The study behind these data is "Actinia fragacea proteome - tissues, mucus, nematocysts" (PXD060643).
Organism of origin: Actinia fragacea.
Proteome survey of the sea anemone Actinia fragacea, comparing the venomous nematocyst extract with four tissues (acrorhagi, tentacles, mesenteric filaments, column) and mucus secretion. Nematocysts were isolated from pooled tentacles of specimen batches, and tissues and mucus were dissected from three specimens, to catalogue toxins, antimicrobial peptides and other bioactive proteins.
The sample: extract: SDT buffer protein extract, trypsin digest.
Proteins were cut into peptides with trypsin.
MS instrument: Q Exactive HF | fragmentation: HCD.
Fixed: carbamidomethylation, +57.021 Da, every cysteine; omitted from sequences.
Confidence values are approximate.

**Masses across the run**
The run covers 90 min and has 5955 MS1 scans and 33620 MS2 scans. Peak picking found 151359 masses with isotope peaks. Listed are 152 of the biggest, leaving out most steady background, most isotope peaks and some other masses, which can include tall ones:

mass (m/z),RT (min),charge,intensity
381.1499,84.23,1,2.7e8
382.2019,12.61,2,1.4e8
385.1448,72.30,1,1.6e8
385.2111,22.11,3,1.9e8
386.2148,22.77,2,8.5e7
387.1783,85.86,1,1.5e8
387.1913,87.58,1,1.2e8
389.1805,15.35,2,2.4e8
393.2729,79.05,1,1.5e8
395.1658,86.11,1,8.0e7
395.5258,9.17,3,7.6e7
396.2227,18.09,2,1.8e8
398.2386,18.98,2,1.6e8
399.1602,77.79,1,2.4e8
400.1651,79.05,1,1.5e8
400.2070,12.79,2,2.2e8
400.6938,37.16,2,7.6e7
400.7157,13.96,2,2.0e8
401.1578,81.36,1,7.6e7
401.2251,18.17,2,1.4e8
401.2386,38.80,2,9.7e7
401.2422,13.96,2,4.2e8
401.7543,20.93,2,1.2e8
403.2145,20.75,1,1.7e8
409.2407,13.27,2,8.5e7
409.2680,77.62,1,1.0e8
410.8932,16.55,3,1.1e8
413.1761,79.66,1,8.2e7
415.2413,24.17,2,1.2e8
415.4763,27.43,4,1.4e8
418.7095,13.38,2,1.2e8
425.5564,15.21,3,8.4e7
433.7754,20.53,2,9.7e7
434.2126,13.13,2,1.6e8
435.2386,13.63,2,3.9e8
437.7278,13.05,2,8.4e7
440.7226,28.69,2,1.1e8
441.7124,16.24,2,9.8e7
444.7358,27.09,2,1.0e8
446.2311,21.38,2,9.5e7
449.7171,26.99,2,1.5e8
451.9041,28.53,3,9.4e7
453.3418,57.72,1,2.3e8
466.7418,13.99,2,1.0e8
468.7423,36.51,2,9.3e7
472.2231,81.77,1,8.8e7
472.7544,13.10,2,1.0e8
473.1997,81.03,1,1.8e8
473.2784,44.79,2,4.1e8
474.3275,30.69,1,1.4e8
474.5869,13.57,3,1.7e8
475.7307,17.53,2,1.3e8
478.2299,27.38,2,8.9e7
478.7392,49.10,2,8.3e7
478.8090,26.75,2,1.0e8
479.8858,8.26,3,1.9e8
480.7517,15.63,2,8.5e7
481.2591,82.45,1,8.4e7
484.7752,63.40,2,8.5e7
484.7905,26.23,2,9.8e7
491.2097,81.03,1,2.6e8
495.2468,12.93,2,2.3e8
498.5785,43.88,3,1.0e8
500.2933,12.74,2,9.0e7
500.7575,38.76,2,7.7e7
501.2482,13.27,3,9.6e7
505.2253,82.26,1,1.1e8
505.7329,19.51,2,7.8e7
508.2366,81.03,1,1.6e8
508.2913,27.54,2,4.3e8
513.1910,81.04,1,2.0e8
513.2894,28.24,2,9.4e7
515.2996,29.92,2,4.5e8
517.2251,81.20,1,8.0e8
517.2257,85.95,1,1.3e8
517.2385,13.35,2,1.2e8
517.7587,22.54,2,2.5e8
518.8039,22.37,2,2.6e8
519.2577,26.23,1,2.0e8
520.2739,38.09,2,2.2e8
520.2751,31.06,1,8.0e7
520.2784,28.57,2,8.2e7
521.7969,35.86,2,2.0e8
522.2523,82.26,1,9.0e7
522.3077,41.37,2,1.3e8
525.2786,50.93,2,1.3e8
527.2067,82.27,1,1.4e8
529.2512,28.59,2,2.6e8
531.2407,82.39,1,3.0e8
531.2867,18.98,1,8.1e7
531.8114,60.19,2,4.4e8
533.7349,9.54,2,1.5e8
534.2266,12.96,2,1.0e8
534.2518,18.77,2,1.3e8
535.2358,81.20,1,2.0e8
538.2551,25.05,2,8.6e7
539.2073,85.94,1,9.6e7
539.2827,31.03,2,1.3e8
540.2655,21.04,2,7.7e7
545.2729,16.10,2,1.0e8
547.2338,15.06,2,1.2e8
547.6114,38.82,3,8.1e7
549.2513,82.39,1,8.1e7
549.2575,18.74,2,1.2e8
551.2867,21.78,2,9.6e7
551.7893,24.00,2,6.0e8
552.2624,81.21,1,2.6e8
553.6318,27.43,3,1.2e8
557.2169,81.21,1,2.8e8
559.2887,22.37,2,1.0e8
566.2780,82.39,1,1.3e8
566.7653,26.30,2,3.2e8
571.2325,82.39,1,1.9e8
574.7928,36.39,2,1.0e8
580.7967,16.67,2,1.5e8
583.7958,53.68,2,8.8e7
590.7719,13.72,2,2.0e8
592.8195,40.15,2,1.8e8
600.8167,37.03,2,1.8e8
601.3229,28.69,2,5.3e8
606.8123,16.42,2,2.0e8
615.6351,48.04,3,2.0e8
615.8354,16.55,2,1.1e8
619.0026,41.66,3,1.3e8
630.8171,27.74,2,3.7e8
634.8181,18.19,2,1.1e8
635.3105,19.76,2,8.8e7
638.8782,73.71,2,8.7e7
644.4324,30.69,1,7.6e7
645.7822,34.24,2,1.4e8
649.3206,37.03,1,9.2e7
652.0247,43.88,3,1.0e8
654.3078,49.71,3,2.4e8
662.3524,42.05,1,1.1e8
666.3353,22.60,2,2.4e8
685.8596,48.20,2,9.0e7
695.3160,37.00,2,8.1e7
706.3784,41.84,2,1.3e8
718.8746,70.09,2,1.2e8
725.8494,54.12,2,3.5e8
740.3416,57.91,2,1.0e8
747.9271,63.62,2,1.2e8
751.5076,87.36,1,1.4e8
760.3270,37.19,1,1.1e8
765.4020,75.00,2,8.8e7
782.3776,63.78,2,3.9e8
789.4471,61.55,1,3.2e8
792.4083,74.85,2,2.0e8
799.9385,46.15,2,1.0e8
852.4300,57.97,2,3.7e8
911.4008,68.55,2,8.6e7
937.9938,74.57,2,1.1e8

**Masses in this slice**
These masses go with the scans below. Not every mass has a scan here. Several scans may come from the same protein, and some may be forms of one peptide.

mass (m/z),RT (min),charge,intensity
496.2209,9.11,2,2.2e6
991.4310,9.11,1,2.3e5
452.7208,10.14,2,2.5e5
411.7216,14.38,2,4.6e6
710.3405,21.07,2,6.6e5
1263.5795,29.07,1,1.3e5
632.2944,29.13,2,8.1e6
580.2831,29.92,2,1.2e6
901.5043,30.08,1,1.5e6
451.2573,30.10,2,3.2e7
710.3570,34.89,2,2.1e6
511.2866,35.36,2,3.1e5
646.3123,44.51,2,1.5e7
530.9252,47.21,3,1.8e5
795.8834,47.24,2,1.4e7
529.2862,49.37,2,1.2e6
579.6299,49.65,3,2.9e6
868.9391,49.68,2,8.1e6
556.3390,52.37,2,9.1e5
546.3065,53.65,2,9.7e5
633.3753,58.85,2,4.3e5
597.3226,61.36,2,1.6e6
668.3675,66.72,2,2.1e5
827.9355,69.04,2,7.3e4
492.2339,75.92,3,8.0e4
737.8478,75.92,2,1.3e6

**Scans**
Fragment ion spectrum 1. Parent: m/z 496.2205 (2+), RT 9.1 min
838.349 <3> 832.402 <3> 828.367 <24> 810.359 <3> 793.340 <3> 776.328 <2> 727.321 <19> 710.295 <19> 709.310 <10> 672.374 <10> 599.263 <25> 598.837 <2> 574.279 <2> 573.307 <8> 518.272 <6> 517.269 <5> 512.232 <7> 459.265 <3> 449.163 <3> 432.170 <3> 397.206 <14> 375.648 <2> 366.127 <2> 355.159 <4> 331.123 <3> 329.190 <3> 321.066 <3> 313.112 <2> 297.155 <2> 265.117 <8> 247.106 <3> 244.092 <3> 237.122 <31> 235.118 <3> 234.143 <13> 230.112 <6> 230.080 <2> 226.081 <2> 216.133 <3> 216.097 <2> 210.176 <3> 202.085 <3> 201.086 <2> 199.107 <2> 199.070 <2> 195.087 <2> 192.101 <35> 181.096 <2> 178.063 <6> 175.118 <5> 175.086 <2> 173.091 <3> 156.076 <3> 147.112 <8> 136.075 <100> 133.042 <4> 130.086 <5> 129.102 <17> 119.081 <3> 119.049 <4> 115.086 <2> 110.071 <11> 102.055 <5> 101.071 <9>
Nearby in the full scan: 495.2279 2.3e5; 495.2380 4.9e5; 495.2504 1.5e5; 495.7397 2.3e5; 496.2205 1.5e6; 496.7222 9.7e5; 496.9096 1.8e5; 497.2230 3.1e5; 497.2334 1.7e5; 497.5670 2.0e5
Leading candidate: YTQSDYSK
Confidence in the match: 99%
From: Cytochrome c oxidase subunit NDUFA4-like (LOC116300047, A0A6P8I9G1, Actinia tenebrosa)
Fragment assignments: Q immonium (101.071), y1-H2O (129.102), y1-NH3 (130.086), Y immonium (136.075), y1 (147.112), int QS (216.097), y2-H2O (216.133), int TQ (230.112), y2 (234.143), a2 (237.122), b2-H2O (247.106), b2 (265.117), int QSD-H2O (313.112), int QSD (331.123), y6-H2O 2+ (355.159), int SDY (366.127), y3 (397.206), int TQSD (432.170), y4 (512.232), y5 (599.263), y6-H2O (709.310), y6-NH3 (710.295), y6 (727.321), y7-H2O (810.359), y7 (828.367)

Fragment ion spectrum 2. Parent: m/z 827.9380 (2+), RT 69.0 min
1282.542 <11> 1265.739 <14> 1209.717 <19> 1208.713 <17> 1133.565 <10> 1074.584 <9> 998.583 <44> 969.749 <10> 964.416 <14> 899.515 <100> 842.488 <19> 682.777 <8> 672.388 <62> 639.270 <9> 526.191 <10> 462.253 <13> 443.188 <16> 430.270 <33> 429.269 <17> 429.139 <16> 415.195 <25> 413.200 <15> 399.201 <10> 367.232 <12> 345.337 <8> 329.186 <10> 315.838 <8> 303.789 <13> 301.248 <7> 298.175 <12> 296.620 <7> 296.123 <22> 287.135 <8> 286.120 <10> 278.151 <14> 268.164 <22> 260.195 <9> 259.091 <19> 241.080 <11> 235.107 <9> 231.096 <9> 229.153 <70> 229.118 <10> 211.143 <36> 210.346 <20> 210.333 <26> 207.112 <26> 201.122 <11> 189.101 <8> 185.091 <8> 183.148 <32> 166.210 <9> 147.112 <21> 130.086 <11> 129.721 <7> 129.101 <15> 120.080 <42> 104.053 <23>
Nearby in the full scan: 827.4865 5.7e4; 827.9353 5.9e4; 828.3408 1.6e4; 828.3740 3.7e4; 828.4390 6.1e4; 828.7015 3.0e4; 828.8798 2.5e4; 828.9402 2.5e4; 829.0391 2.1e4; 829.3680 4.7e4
Leading candidate: EEMGPLVGGLPLSDLK
Confidence in the match: 99%
From: Uncharacterized protein LOC116305227 (LOC116305227, A0A6P8IVF0, Actinia tenebrosa)
Fragment assignments: M immonium (104.053), y1-H2O (129.101), y1-NH3 (130.086), y1 (147.112), a2 (231.096), b2-H2O (241.080), b2 (259.091), y2 (260.195), int GPL (268.164), int MGP (286.120), int PLS (298.175), int GPLV (367.232), int MGPL (399.201), int PLSD (413.200), b4-H2O (429.139), y4 (462.253), b5-H2O (526.191), b6-H2O (639.270), y6 (672.388), y8 (842.488), y9 (899.515), y10 (998.583), y12 (1208.713), y12 13C (1209.717), y13 (1265.739)

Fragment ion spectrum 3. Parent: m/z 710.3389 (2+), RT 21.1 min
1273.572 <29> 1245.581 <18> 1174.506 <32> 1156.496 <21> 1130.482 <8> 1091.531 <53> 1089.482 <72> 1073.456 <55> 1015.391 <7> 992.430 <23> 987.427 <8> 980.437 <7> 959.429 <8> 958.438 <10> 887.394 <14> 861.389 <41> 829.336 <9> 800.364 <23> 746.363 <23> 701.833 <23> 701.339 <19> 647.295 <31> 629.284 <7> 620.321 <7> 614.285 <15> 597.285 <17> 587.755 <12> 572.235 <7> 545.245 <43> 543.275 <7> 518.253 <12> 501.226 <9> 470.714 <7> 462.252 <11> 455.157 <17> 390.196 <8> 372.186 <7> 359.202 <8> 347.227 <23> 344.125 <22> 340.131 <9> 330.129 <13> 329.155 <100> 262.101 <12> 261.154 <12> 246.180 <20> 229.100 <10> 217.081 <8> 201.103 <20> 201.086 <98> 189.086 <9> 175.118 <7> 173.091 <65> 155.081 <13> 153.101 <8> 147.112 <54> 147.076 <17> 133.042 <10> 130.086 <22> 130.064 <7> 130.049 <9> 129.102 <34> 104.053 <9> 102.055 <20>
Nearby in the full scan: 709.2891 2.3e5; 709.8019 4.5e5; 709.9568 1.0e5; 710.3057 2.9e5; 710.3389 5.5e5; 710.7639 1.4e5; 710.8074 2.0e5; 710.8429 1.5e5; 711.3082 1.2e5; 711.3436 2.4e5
Leading candidate: RGDPSTWSADTVK
Confidence in the match: 90%
From: Uncharacterized protein LOC116305227 (LOC116305227, A0A6P8IVF0, Actinia tenebrosa)
Fragment assignments: y1-H2O (129.102), y1-NH3 (130.086), y1 (147.112), int ST (189.086), int DT (217.081), y2 (246.180), b3 (329.155), y3 (347.227), y4 (462.252), b9-H2O 2+ (470.714), b11 2+ (587.755), b6 (614.285), y6 (620.321), p-H2O 2+ (701.339), p-NH3 2+ (701.833), b7 (800.364), b8 (887.394), b9 (958.438), b10 (1073.456), y10 (1091.531), b11-H2O (1156.496), b11 (1174.506), a12 (1245.581), b12 (1273.572)

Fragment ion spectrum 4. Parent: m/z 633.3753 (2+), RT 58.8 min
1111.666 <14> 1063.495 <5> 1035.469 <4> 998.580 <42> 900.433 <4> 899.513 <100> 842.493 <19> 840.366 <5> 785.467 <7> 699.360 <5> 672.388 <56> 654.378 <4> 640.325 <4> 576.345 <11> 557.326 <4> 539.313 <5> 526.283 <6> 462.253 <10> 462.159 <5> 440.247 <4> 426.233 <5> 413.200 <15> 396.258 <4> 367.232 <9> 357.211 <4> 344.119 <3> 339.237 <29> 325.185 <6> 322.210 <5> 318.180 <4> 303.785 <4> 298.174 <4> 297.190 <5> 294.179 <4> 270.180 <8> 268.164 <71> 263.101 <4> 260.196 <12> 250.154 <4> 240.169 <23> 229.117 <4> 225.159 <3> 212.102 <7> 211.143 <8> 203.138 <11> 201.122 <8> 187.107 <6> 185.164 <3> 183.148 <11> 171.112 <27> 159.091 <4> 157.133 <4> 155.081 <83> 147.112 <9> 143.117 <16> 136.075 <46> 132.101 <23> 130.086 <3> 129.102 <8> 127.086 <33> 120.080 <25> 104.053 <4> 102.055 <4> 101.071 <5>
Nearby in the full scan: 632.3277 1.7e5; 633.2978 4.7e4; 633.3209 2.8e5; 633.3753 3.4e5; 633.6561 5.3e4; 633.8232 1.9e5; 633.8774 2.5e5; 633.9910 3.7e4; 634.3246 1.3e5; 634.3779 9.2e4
Compared with scan 2, this peptide measures about 389.13 Da lighter. The peaks in common include that scan's y1, y2, y4, y6, y8, y9 and y10.
Leading candidate: GPLVGGLPLSDLK
Confidence in the match: 99%
From: Uncharacterized protein LOC116305227 (LOC116305227, A0A6P8IVF0, Actinia tenebrosa)
Fragment assignments: a2 (127.086), y1-H2O (129.102), y1-NH3 (130.086), int GL-CO (143.117), y1 (147.112), b2 (155.081), int GL (171.112), int PL-CO (183.148), int LS (201.122), int PL (211.143), int DL (229.117), a3 (240.169), b3-H2O (250.154), y2 (260.196), b3 (268.164), int LVG (270.180), int PLS (298.174), int GGLP (325.185), a4 (339.237), y3-H2O (357.211), b4 (367.232), int PLSD (413.200), y4 (462.253), int PLSDL (526.283), y5-H2O (557.326), b7-H2O (576.345), y6-H2O (654.378), y6 (672.388), y7 (785.467), y8 (842.493), y9 (899.513), y10 (998.580), y11 (1111.666)

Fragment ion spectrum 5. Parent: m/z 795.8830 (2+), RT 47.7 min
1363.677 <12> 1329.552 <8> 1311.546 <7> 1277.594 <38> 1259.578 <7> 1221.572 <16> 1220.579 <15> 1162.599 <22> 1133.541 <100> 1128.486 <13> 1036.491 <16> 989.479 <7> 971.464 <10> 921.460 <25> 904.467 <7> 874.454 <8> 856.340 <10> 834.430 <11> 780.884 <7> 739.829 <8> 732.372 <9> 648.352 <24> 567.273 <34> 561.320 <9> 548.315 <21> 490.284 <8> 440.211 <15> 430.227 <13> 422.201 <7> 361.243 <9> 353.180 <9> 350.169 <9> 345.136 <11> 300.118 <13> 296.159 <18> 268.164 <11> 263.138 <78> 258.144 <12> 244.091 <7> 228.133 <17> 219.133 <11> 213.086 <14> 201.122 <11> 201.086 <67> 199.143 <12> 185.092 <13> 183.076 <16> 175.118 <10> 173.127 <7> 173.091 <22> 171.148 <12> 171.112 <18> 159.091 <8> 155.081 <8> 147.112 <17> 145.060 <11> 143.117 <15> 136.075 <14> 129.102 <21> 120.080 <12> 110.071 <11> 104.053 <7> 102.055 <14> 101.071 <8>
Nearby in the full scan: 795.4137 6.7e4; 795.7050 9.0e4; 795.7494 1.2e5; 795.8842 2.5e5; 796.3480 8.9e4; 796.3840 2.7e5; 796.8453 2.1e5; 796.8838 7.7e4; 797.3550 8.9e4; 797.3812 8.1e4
Leading candidate: EALGSPDSWSAETIK
Confidence in the match: 99%
From: Uncharacterized protein LOC116305227 (LOC116305227, A0A6P8IVF0, Actinia tenebrosa)
Fragment assignments: a1 (102.055), y1-H2O (129.102), int LG-CO (143.117), int GS (145.060), y1 (147.112), W immonium (159.091), int LG (171.112), a2 (173.091), b2-H2O (183.076), int SP (185.092), b2 (201.086), int PD (213.086), int LGS (258.144), b3-H2O (296.159), int SPD (300.118), b4-H2O (353.180), y3 (361.243), b5-H2O (440.211), y4 (490.284), y5 (561.320), y10 2+ (567.273), y6 (648.352), y7 (834.430), y8 (921.460), y9 (1036.491), y10 (1133.541), y11 (1220.579), y11 13C (1221.572), y12-H2O (1259.578), y12 (1277.594)

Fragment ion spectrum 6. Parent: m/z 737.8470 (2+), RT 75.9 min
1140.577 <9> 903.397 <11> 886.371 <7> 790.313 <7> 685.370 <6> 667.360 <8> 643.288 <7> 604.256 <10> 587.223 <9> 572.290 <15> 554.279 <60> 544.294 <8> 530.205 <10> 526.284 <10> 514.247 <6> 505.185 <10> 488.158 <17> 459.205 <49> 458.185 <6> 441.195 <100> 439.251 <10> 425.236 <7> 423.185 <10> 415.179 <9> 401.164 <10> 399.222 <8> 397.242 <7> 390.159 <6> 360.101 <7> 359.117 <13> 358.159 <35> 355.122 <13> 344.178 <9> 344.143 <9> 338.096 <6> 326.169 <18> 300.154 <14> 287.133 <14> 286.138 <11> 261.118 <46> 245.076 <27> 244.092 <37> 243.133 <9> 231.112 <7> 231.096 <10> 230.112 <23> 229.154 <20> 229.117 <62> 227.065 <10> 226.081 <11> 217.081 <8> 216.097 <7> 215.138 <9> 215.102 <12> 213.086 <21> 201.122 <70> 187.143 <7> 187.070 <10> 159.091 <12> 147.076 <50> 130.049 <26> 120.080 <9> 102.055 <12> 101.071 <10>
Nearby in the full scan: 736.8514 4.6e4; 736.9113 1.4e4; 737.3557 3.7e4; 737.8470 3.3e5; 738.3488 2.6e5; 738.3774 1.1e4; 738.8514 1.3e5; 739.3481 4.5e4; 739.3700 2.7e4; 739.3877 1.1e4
Leading candidate: DLETILGEVDENQ
Confidence in the match: 99%
From: Uncharacterized protein LOC116305227 (LOC116305227, A0A6P8IVF0, Actinia tenebrosa)
Fragment assignments: Q immonium (101.071), E immonium (102.055), y1-NH3 (130.049), y1 (147.076), int GE (187.070), int TI-CO (187.143), a2 (201.122), int ET-H2O (213.086), int VD (215.102), int TI (215.138), int DE-CO (217.081), int DE-H2O (227.065), b2 (229.117), int ET (231.096), int LE (243.133), y2-NH3 (244.092), int DE (245.076), y2 (261.118), int GEV (286.138), int LGE (300.154), int LET-H2O (326.169), int EVD (344.143), int LET (344.178), b3 (358.159), int DEN (359.117), y3 (390.159), int LGEV (399.222), int GEVD (401.164), b4-H2O (441.195), int VDEN (458.185), b4 (459.205), y4-NH3 (488.158), y4 (505.185), a5 (544.294), b5-H2O (554.279), b5 (572.290), y5-NH3 (587.223), y5 (604.256), b6-H2O (667.360), b6 (685.370), y7 (790.313), y8-NH3 (886.371), y8 (903.397)

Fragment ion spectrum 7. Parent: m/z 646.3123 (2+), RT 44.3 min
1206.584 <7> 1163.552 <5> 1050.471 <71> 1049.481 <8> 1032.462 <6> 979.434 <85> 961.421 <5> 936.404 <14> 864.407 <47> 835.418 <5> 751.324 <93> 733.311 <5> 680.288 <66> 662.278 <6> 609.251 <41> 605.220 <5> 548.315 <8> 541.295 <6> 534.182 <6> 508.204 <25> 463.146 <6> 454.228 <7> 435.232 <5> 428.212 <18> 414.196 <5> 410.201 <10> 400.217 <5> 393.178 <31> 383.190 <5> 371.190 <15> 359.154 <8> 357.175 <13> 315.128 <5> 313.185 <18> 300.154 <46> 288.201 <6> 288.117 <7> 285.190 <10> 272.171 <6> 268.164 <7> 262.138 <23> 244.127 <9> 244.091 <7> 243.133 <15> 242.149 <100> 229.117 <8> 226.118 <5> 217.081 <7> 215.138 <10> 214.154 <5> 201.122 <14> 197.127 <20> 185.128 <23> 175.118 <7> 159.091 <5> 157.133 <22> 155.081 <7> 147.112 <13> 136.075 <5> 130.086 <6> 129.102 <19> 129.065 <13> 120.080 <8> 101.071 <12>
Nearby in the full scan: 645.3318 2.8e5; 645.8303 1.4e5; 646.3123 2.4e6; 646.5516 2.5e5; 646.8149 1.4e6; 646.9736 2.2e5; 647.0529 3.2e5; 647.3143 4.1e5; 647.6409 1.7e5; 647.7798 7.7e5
Leading candidate: unknown

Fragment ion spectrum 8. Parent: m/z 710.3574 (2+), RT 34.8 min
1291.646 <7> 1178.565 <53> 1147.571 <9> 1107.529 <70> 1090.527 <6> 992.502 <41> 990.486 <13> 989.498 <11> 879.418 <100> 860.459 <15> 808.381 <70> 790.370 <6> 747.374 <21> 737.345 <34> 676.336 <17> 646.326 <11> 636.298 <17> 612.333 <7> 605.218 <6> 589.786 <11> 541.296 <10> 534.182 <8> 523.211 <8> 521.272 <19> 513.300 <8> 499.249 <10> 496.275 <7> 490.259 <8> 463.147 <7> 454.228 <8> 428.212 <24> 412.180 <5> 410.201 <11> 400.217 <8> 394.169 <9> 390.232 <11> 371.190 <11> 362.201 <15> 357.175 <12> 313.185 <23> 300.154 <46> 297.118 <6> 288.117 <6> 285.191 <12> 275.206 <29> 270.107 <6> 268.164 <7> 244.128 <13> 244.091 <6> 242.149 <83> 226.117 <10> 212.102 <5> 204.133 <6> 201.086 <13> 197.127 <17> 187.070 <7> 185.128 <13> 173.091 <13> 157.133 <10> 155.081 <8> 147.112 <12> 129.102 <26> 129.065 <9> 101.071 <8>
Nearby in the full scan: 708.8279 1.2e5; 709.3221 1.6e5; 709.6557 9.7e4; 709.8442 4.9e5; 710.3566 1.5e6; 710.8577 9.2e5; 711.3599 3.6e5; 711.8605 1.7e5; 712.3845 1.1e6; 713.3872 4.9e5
Leading candidate: no peptide assigned

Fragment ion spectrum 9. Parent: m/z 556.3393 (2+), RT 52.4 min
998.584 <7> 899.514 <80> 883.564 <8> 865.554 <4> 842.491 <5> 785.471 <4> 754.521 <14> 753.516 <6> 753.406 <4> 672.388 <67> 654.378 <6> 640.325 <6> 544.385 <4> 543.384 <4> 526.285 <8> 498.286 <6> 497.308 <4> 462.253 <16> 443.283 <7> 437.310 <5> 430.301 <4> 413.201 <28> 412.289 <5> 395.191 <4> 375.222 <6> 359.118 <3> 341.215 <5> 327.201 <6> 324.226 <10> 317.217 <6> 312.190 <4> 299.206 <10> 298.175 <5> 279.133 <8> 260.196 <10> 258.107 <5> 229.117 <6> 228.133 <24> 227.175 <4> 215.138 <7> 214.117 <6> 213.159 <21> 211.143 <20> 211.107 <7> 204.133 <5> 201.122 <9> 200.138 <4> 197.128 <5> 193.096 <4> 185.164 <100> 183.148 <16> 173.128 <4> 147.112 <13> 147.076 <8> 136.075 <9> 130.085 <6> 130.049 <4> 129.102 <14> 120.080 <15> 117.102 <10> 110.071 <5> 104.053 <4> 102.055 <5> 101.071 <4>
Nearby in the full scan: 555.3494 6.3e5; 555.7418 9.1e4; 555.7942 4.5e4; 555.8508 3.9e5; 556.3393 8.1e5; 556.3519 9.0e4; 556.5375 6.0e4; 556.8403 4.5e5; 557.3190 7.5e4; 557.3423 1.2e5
Compared with scan 4, the neutral mass is about 154.07 Da lighter. The peaks in common include that scan's y1, y2, y4, y6, y7, y8, y9 and y10. Shifted by that mass: that scan's b4 to 213.159 (b2 here).
Leading candidate: LVGGLPLSDLK
Confidence in the match: 99%
From: Uncharacterized protein LOC116305227 (LOC116305227, A0A6P8IVF0, Actinia tenebrosa)
Fragment assignments: y1-H2O (129.102), y1-NH3 (130.085), y1 (147.112), int LS-CO (173.128), int LP-CO (183.148), a2 (185.164), int LS (201.122), int LP (211.143), b2 (213.159), int VGG (214.117), int GGL (228.133), int DL (229.117), y2 (260.196), int PLS (298.175), a4 (299.206), int LPL (324.226), b4 (327.201), y3 (375.222), int PLSD (413.201), y4 (462.253), int PLSDL (526.285), y6-H2O (654.378), y6 (672.388), y7 (785.471), y8 (842.491), y9 (899.514), y10 (998.584)

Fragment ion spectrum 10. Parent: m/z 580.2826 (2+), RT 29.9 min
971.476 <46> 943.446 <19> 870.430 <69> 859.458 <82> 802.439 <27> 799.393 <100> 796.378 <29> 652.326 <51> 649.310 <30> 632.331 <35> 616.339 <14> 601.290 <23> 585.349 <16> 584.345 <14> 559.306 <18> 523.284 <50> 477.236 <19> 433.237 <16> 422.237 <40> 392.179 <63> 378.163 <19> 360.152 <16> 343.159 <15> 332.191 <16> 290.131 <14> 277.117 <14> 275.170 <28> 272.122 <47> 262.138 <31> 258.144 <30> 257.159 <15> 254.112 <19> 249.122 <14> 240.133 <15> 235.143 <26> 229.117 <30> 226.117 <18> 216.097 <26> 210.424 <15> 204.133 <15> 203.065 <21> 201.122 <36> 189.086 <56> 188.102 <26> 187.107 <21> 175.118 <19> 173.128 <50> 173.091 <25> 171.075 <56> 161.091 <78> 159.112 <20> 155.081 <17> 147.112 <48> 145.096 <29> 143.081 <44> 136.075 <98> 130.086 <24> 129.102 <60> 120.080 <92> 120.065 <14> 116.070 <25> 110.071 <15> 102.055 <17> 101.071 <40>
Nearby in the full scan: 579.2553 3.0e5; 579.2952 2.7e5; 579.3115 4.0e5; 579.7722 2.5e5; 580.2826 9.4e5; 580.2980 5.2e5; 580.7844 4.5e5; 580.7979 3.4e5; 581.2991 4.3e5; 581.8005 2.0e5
Leading candidate: TSTAFETFQK
Confidence in the match: 99%
From: UBX domain-containing protein 4 (LOC116305074, A0A6P8IUZ8, Actinia tenebrosa)
Fragment assignments: Q immonium (101.071), E immonium (102.055), F immonium (120.080), y1-H2O (129.102), y1-NH3 (130.086), int TA-CO (145.096), y1 (147.112), int TA-H2O (155.081), a2 (161.091), b2-H2O (171.075), int TA (173.091), b2 (189.086), int TF (249.122), y2-H2O (257.159), y2-NH3 (258.144), a3 (262.138), b3-H2O (272.122), y2 (275.170), int FE (277.117), b3 (290.131), b4-H2O (343.159), int FET-H2O (360.152), int FET (378.163), y3 (422.237), y8-H2O 2+ (477.236), y4 (523.284), y5 (652.326), y6 (799.393), y7 (870.430), y8 (971.476)

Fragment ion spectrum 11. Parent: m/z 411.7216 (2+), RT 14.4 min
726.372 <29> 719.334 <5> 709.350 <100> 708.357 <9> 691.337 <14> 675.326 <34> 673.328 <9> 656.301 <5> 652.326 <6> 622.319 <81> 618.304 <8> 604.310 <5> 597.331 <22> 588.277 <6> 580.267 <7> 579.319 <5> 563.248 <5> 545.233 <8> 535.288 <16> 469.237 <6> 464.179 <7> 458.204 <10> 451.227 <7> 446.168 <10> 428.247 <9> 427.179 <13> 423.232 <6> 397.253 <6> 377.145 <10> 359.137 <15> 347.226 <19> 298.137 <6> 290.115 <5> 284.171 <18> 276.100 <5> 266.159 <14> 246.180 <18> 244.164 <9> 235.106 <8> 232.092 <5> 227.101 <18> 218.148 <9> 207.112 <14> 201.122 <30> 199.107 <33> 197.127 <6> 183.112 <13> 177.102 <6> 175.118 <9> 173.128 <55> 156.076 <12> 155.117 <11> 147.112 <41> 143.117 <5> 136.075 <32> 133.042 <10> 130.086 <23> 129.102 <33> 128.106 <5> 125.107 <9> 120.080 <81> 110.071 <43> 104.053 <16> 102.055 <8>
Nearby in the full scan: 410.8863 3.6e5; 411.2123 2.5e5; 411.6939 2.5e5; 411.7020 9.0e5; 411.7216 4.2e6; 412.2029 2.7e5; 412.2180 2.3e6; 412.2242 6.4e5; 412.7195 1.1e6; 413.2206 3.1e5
Leading candidate: LSSGMTVK
Confidence in the match: 99%
From: Uncharacterized protein LOC116305227 (LOC116305227, A0A6P8IVF0, Actinia tenebrosa)
Fragment assignments: M immonium (104.053), y1-H2O (129.102), y1-NH3 (130.086), y1 (147.112), a2 (173.128), b2-H2O (183.112), b2 (201.122), int SSG (232.092), y2 (246.180), int SGM (276.100), int GMT (290.115), y3 (347.226), int SGMT (377.145), b5-H2O (458.204), y5 (535.288), y6-H2O (604.310), y6 (622.319), y7-H2O (691.337), y7 (709.350)

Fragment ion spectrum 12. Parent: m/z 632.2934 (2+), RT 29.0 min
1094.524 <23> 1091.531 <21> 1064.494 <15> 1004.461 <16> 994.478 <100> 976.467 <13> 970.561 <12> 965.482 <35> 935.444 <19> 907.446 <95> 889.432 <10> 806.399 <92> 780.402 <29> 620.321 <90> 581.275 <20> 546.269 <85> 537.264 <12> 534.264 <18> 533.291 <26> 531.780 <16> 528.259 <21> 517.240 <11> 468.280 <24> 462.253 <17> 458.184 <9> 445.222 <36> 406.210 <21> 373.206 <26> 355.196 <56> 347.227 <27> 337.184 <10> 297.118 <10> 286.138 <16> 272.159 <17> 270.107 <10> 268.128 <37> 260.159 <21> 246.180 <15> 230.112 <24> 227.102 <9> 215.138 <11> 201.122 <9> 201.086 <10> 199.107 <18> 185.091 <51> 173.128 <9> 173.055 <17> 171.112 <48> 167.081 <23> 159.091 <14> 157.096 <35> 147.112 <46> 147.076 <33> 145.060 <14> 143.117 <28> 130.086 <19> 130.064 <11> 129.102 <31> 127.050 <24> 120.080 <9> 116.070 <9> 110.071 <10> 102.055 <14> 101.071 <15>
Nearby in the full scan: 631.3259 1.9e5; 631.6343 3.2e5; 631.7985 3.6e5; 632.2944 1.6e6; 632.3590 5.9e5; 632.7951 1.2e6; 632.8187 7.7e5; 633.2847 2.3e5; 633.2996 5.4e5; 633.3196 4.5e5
Against scan 3, this peptide measures about 156.09 Da lighter. The peaks in common include scan 3's y1, y2, y3, y4, y6 and y10. Shifted by that mass: that scan's b6 to 458.184 (b5 here).
Leading candidate: GDPSTWSADTVK
Confidence in the match: 99%
From: Uncharacterized protein LOC116305227 (LOC116305227, A0A6P8IVF0, Actinia tenebrosa)
Fragment assignments: y1-H2O (129.102), y1-NH3 (130.086), a2 (145.060), y1 (147.112), int PS-CO (157.096), W immonium (159.091), int PS-H2O (167.081), b2 (173.055), int TV-CO (173.128), int PS (185.091), int TV (201.122), y2 (246.180), int PST-H2O (268.128), b3 (270.107), int PST (286.138), y3 (347.227), y4-NH3 (445.222), b5 (458.184), y4 (462.253), y5 (533.291), y10-H2O 2+ (537.264), y10 2+ (546.269), y6 (620.321), y7 (806.399), y8-H2O (889.432), y8 (907.446), y9-H2O (976.467), y9 (994.478), y10 (1091.531)

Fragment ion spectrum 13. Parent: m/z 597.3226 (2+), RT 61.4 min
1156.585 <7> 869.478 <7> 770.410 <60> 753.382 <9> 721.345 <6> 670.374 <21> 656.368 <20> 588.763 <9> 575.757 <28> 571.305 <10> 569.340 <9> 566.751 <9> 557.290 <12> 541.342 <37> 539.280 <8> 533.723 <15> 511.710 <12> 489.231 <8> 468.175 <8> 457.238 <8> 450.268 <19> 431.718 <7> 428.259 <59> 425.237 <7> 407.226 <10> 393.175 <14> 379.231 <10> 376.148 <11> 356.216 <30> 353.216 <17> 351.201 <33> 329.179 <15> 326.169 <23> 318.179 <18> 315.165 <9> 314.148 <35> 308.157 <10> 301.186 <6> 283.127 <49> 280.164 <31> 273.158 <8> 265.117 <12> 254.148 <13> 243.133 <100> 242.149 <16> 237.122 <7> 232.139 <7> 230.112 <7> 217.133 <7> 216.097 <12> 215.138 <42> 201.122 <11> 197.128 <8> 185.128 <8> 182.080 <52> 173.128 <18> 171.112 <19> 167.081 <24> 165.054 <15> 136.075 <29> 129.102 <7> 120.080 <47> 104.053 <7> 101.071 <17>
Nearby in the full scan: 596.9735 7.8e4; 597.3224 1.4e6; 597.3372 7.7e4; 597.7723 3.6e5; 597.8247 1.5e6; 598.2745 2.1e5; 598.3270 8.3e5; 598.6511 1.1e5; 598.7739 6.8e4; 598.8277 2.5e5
Leading candidate: LEIVSGALQTY
Confidence in the match: 99%
From: Uncharacterized protein LOC116305227 (LOC116305227, A0A6P8IVF0, Actinia tenebrosa)
Fragment assignments: Q immonium (101.071), Y immonium (136.075), y1 (182.080), a2 (215.138), int SGA (216.097), int GAL (242.149), b2 (243.133), y2-H2O (265.117), y2 (283.127), int VSGA (315.165), int SGAL (329.179), b3 (356.216), y3-H2O (393.175), b7 (670.374), y7-H2O (721.345)

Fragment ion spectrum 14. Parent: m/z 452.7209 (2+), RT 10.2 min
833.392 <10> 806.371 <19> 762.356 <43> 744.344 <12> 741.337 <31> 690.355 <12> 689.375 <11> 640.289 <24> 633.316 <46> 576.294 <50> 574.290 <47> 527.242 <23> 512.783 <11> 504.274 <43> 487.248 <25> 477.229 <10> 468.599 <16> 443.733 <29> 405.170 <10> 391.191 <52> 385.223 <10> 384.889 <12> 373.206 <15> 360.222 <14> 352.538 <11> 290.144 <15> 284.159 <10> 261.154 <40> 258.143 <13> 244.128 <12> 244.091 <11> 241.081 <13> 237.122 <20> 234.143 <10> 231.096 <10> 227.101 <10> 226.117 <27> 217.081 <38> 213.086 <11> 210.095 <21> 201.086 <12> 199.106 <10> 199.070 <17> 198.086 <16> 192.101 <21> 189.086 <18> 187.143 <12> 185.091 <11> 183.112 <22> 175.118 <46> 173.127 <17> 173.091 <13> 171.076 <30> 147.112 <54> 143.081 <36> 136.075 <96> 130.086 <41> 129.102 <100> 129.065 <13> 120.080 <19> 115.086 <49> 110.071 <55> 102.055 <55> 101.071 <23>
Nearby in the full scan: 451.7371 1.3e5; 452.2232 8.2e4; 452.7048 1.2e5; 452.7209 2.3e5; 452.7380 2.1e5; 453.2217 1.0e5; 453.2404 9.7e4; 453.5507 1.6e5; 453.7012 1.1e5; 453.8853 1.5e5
Leading candidate: AAEEISER
Confidence in the match: 99%
From: Prohibitin (LOC116295634, A0A6P8HVK6, Actinia tenebrosa)
Fragment assignments: E immonium (102.055), a2 (115.086), b2 (143.081), y1 (175.118), a3 (244.128), y3 (391.191), y4-NH3 (487.248), y4 (504.274), y5 (633.316), y6-H2O (744.344), y6 (762.356), y7 (833.392)

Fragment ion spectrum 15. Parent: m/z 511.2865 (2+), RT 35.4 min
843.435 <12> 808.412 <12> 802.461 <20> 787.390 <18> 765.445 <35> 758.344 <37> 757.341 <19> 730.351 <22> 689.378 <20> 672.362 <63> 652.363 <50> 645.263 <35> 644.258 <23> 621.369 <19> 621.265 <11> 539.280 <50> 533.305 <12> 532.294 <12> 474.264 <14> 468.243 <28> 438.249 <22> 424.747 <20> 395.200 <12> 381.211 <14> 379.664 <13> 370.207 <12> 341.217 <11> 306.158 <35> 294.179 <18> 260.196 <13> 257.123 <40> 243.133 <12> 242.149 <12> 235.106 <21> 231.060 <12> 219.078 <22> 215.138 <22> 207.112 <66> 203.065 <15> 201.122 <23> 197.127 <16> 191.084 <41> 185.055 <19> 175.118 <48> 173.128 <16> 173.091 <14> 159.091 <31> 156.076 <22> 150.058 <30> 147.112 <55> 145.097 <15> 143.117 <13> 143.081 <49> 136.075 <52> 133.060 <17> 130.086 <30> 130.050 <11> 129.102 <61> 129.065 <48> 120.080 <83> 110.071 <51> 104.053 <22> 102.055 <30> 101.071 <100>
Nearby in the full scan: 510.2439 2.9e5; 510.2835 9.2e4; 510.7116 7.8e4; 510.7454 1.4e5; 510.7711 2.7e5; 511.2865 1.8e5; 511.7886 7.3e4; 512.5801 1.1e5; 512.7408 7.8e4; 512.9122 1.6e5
Leading candidate: GAQLLASSFK
Confidence in the match: 99%
From: Prohibitin (LOC116295634, A0A6P8HVK6, Actinia tenebrosa)
Fragment assignments: a2 (101.071), F immonium (120.080), b2 (129.065), y1-H2O (129.102), y1-NH3 (130.086), y1 (147.112), b3 (257.123), y2 (294.179), b4 (370.207), y3 (381.211), y8-H2O 2+ (438.249), y4 (468.243), y9-NH3 2+ (474.264), y5 (539.280), y6 (652.363), y7 (765.445)

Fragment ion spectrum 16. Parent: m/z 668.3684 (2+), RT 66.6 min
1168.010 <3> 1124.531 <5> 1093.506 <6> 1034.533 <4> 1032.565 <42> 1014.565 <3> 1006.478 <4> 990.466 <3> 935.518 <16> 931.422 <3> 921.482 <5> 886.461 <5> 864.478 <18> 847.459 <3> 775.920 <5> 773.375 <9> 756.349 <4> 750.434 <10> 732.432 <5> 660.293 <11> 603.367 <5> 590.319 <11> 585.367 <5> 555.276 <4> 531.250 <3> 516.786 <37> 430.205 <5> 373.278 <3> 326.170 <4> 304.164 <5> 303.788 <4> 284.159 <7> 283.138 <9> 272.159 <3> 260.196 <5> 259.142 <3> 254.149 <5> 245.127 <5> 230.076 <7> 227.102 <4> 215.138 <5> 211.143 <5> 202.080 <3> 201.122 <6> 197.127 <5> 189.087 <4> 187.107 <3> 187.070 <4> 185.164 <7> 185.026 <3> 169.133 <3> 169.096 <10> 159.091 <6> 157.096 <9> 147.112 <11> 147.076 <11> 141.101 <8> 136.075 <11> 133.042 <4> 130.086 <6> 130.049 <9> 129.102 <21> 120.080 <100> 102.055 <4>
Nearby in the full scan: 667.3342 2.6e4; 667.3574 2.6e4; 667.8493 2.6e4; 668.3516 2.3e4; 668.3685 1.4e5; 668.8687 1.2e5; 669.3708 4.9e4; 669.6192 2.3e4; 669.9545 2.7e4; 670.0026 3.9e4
Leading candidate: GVFPANFTQ(deam)IIK
Confidence in the match: 98%
From: Myc box-dependent-interacting protein 1-like (LOC116301335, A0A6P8IHH7, Actinia tenebrosa)
Fragment assignments: F immonium (120.080), a2 (129.102), y1-NH3 (130.086), int PA-CO (141.101), y1 (147.112), b2 (157.096), int PA (169.096), int FP (245.127), y2 (260.196), int PAN (283.138), b3 (304.164), y3 (373.278), int FPAN (430.205), y9 2+ (516.786), int PANFT (531.250), y10 2+ (590.319), y5 (603.367), int PANFTQ(deam) (660.293), y6 (750.434), y7 (864.478), y8 (935.518), y9 (1032.565)

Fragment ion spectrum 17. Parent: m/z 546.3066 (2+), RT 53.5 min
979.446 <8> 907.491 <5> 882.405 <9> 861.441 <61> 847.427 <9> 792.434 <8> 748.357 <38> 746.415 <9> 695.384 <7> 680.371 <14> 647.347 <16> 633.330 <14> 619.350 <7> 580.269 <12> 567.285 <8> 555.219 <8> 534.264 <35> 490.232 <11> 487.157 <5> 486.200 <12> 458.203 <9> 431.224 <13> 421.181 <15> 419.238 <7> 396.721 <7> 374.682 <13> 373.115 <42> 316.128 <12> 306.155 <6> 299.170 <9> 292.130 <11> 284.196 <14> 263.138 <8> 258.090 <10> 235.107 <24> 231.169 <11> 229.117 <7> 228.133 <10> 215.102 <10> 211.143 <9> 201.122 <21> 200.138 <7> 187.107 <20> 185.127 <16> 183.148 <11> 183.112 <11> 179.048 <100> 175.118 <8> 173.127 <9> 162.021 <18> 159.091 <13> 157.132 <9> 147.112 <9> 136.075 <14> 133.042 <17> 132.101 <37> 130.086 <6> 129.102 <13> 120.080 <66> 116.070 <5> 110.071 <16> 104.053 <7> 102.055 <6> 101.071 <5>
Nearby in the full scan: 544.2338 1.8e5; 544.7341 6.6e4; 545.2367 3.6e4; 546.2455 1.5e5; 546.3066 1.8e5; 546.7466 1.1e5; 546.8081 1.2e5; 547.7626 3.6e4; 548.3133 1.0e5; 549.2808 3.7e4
Leading candidate: IPAHDIVDVL
Confidence in the match: 99%
From: Uncharacterized protein LOC116305227 (LOC116305227, A0A6P8IVF0, Actinia tenebrosa)
Fragment assignments: H immonium (110.071), y1 (132.101), a2 (183.148), b2 (211.143), y2 (231.169), int PAH (306.155), b4 (419.238), int PAHD (421.181), b8 2+ (431.224), b5 (534.264), a6 (619.350), int PAHDIV (633.330), b6 (647.347), b7 (746.415), b8 (861.441)

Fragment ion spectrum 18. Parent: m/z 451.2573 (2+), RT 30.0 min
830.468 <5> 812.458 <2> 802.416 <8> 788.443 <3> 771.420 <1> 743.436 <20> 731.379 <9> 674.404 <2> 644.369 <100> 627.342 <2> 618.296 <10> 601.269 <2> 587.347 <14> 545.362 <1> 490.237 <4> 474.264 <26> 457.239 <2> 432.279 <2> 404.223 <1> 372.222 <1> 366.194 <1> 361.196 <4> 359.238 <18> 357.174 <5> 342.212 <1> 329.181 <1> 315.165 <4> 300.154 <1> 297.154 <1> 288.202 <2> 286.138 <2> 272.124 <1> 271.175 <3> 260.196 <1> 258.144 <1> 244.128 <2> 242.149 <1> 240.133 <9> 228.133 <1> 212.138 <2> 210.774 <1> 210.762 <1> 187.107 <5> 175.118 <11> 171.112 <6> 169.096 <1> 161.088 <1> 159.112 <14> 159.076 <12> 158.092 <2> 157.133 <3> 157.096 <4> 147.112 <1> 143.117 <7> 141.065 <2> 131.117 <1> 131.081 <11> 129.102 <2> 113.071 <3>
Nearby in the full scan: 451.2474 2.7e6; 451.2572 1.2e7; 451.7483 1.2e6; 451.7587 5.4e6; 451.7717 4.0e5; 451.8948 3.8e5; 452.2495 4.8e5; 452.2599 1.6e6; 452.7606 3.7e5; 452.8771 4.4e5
Leading candidate: ASVGIDAIR
Confidence in the match: 99%
From: Uncharacterized protein LOC116305227 (LOC116305227, A0A6P8IVF0, Actinia tenebrosa)
Fragment assignments: int VG-CO (129.102), a2 (131.081), b2-H2O (141.065), int GI-CO (143.117), int VG (157.096), y1-NH3 (158.092), b2 (159.076), int SV-CO (159.112), int SV-H2O (169.096), int GI (171.112), y1 (175.118), int SV (187.107), b3-H2O (240.133), int SVG (244.128), b3 (258.144), y2-NH3 (271.175), int GID (286.138), y2 (288.202), b4-H2O (297.154), int IDA (300.154), b4 (315.165), y3-NH3 (342.212), int GIDA (357.174), y3 (359.238), y7 2+ (372.222), y4-NH3 (457.239), y4 (474.264), y5 (587.347), y6-NH3 (627.342), y6 (644.369), y7 (743.436), y8-H2O (812.458), y8 (830.468)

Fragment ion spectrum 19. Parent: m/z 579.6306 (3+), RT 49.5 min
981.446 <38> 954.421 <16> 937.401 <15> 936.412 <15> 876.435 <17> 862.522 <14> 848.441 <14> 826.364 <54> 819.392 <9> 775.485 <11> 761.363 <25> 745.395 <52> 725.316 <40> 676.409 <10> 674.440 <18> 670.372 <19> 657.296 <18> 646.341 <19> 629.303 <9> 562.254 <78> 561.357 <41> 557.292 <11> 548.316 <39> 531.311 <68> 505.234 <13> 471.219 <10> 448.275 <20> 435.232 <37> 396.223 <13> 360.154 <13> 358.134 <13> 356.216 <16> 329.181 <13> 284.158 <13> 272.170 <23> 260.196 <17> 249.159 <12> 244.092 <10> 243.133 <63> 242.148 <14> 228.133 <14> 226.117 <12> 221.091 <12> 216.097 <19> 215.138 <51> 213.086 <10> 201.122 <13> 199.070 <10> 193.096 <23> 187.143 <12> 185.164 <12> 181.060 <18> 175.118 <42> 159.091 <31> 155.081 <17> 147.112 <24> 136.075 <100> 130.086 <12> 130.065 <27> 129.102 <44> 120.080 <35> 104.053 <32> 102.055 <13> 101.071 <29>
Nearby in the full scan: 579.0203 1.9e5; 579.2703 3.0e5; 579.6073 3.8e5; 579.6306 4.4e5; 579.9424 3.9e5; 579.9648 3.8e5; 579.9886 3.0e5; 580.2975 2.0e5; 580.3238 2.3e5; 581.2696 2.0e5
Compared with scan 13, this peptide measures about 543.24 Da heavier. The peaks in common include scan 13's b2, b3 and b7. Shifted by that mass: that scan's y1 to 725.316 (y6 here), y2 to 826.364 (y7 here).
Leading candidate: LEIVSGALQTYGSQDR
Confidence in the match: 99%
From: Uncharacterized protein LOC116305227 (LOC116305227, A0A6P8IVF0, Actinia tenebrosa)
Fragment assignments: Q immonium (101.071), E immonium (102.055), Y immonium (136.075), y1 (175.118), a2 (215.138), int SGA (216.097), int GAL (242.148), b2 (243.133), int SGAL (329.181), b3 (356.216), y4 (505.234), y5 (562.254), b7 (670.372), y6 (725.316), y7 (826.364), y8-H2O (936.412), y8-NH3 (937.401), y8 (954.421)

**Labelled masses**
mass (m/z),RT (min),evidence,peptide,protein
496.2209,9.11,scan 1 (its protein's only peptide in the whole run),YTQSDYSK,Cytochrome c oxidase subunit NDUFA4-like (A0A6P8I9G1) (rests on one peptide)
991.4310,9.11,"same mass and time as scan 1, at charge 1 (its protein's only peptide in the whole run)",YTQSDYSK,Cytochrome c oxidase subunit NDUFA4-like (A0A6P8I9G1) (rests on one peptide)
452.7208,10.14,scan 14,AAEEISER,Prohibitin (A0A6P8HVK6)
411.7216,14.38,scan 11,LSSGMTVK,Uncharacterized protein LOC116305227 (A0A6P8IVF0)
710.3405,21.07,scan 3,RGDPSTWSADTVK,Uncharacterized protein LOC116305227 (A0A6P8IVF0)
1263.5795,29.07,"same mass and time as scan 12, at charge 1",GDPSTWSADTVK,Uncharacterized protein LOC116305227 (A0A6P8IVF0)
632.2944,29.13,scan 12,GDPSTWSADTVK,Uncharacterized protein LOC116305227 (A0A6P8IVF0)
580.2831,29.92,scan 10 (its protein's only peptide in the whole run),TSTAFETFQK,UBX domain-containing protein 4 (A0A6P8IUZ8) (rests on one peptide)
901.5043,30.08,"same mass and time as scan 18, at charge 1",ASVGIDAIR,Uncharacterized protein LOC116305227 (A0A6P8IVF0)
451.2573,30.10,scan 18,ASVGIDAIR,Uncharacterized protein LOC116305227 (A0A6P8IVF0)
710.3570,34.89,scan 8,not assigned,-
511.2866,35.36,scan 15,GAQLLASSFK,Prohibitin (A0A6P8HVK6)
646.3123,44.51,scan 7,not assigned,-
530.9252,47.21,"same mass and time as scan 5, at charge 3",EALGSPDSWSAETIK,Uncharacterized protein LOC116305227 (A0A6P8IVF0)
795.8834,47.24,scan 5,EALGSPDSWSAETIK,Uncharacterized protein LOC116305227 (A0A6P8IVF0)
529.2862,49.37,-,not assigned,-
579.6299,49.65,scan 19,LEIVSGALQTYGSQDR,Uncharacterized protein LOC116305227 (A0A6P8IVF0)
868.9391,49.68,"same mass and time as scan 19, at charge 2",LEIVSGALQTYGSQDR,Uncharacterized protein LOC116305227 (A0A6P8IVF0)
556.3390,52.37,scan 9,LVGGLPLSDLK,Uncharacterized protein LOC116305227 (A0A6P8IVF0)
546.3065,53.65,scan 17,IPAHDIVDVL,Uncharacterized protein LOC116305227 (A0A6P8IVF0)
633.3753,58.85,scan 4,GPLVGGLPLSDLK,Uncharacterized protein LOC116305227 (A0A6P8IVF0)
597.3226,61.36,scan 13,LEIVSGALQTY,Uncharacterized protein LOC116305227 (A0A6P8IVF0)
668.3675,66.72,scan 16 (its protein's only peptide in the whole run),GVFPANFTQ(deam)IIK,Myc box-dependent-interacting protein 1-like (A0A6P8IHH7) (rests on one peptide)
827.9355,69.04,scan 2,EEMGPLVGGLPLSDLK,Uncharacterized protein LOC116305227 (A0A6P8IVF0)
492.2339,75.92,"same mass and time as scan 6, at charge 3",DLETILGEVDENQ,Uncharacterized protein LOC116305227 (A0A6P8IVF0)
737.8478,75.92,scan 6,DLETILGEVDENQ,Uncharacterized protein LOC116305227 (A0A6P8IVF0)

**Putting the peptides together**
- Scans 2, 3, 4, 5, 6, 9, 11, 12, 13, 17, 18 and 19: 12 peptides of Uncharacterized protein LOC116305227 (LOC116305227, A0A6P8IVF0, Actinia tenebrosa). These scans cover residues 94-102, 124-136, 167-179, 225-240, 317-324, 360-374, 436-451 and 585-594 of its 761 residues.
- Scans 14 and 15: 2 peptides of Prohibitin (LOC116295634, A0A6P8HVK6, Actinia tenebrosa). These scans cover residues 220-229 and 243-250 of its 274 residues.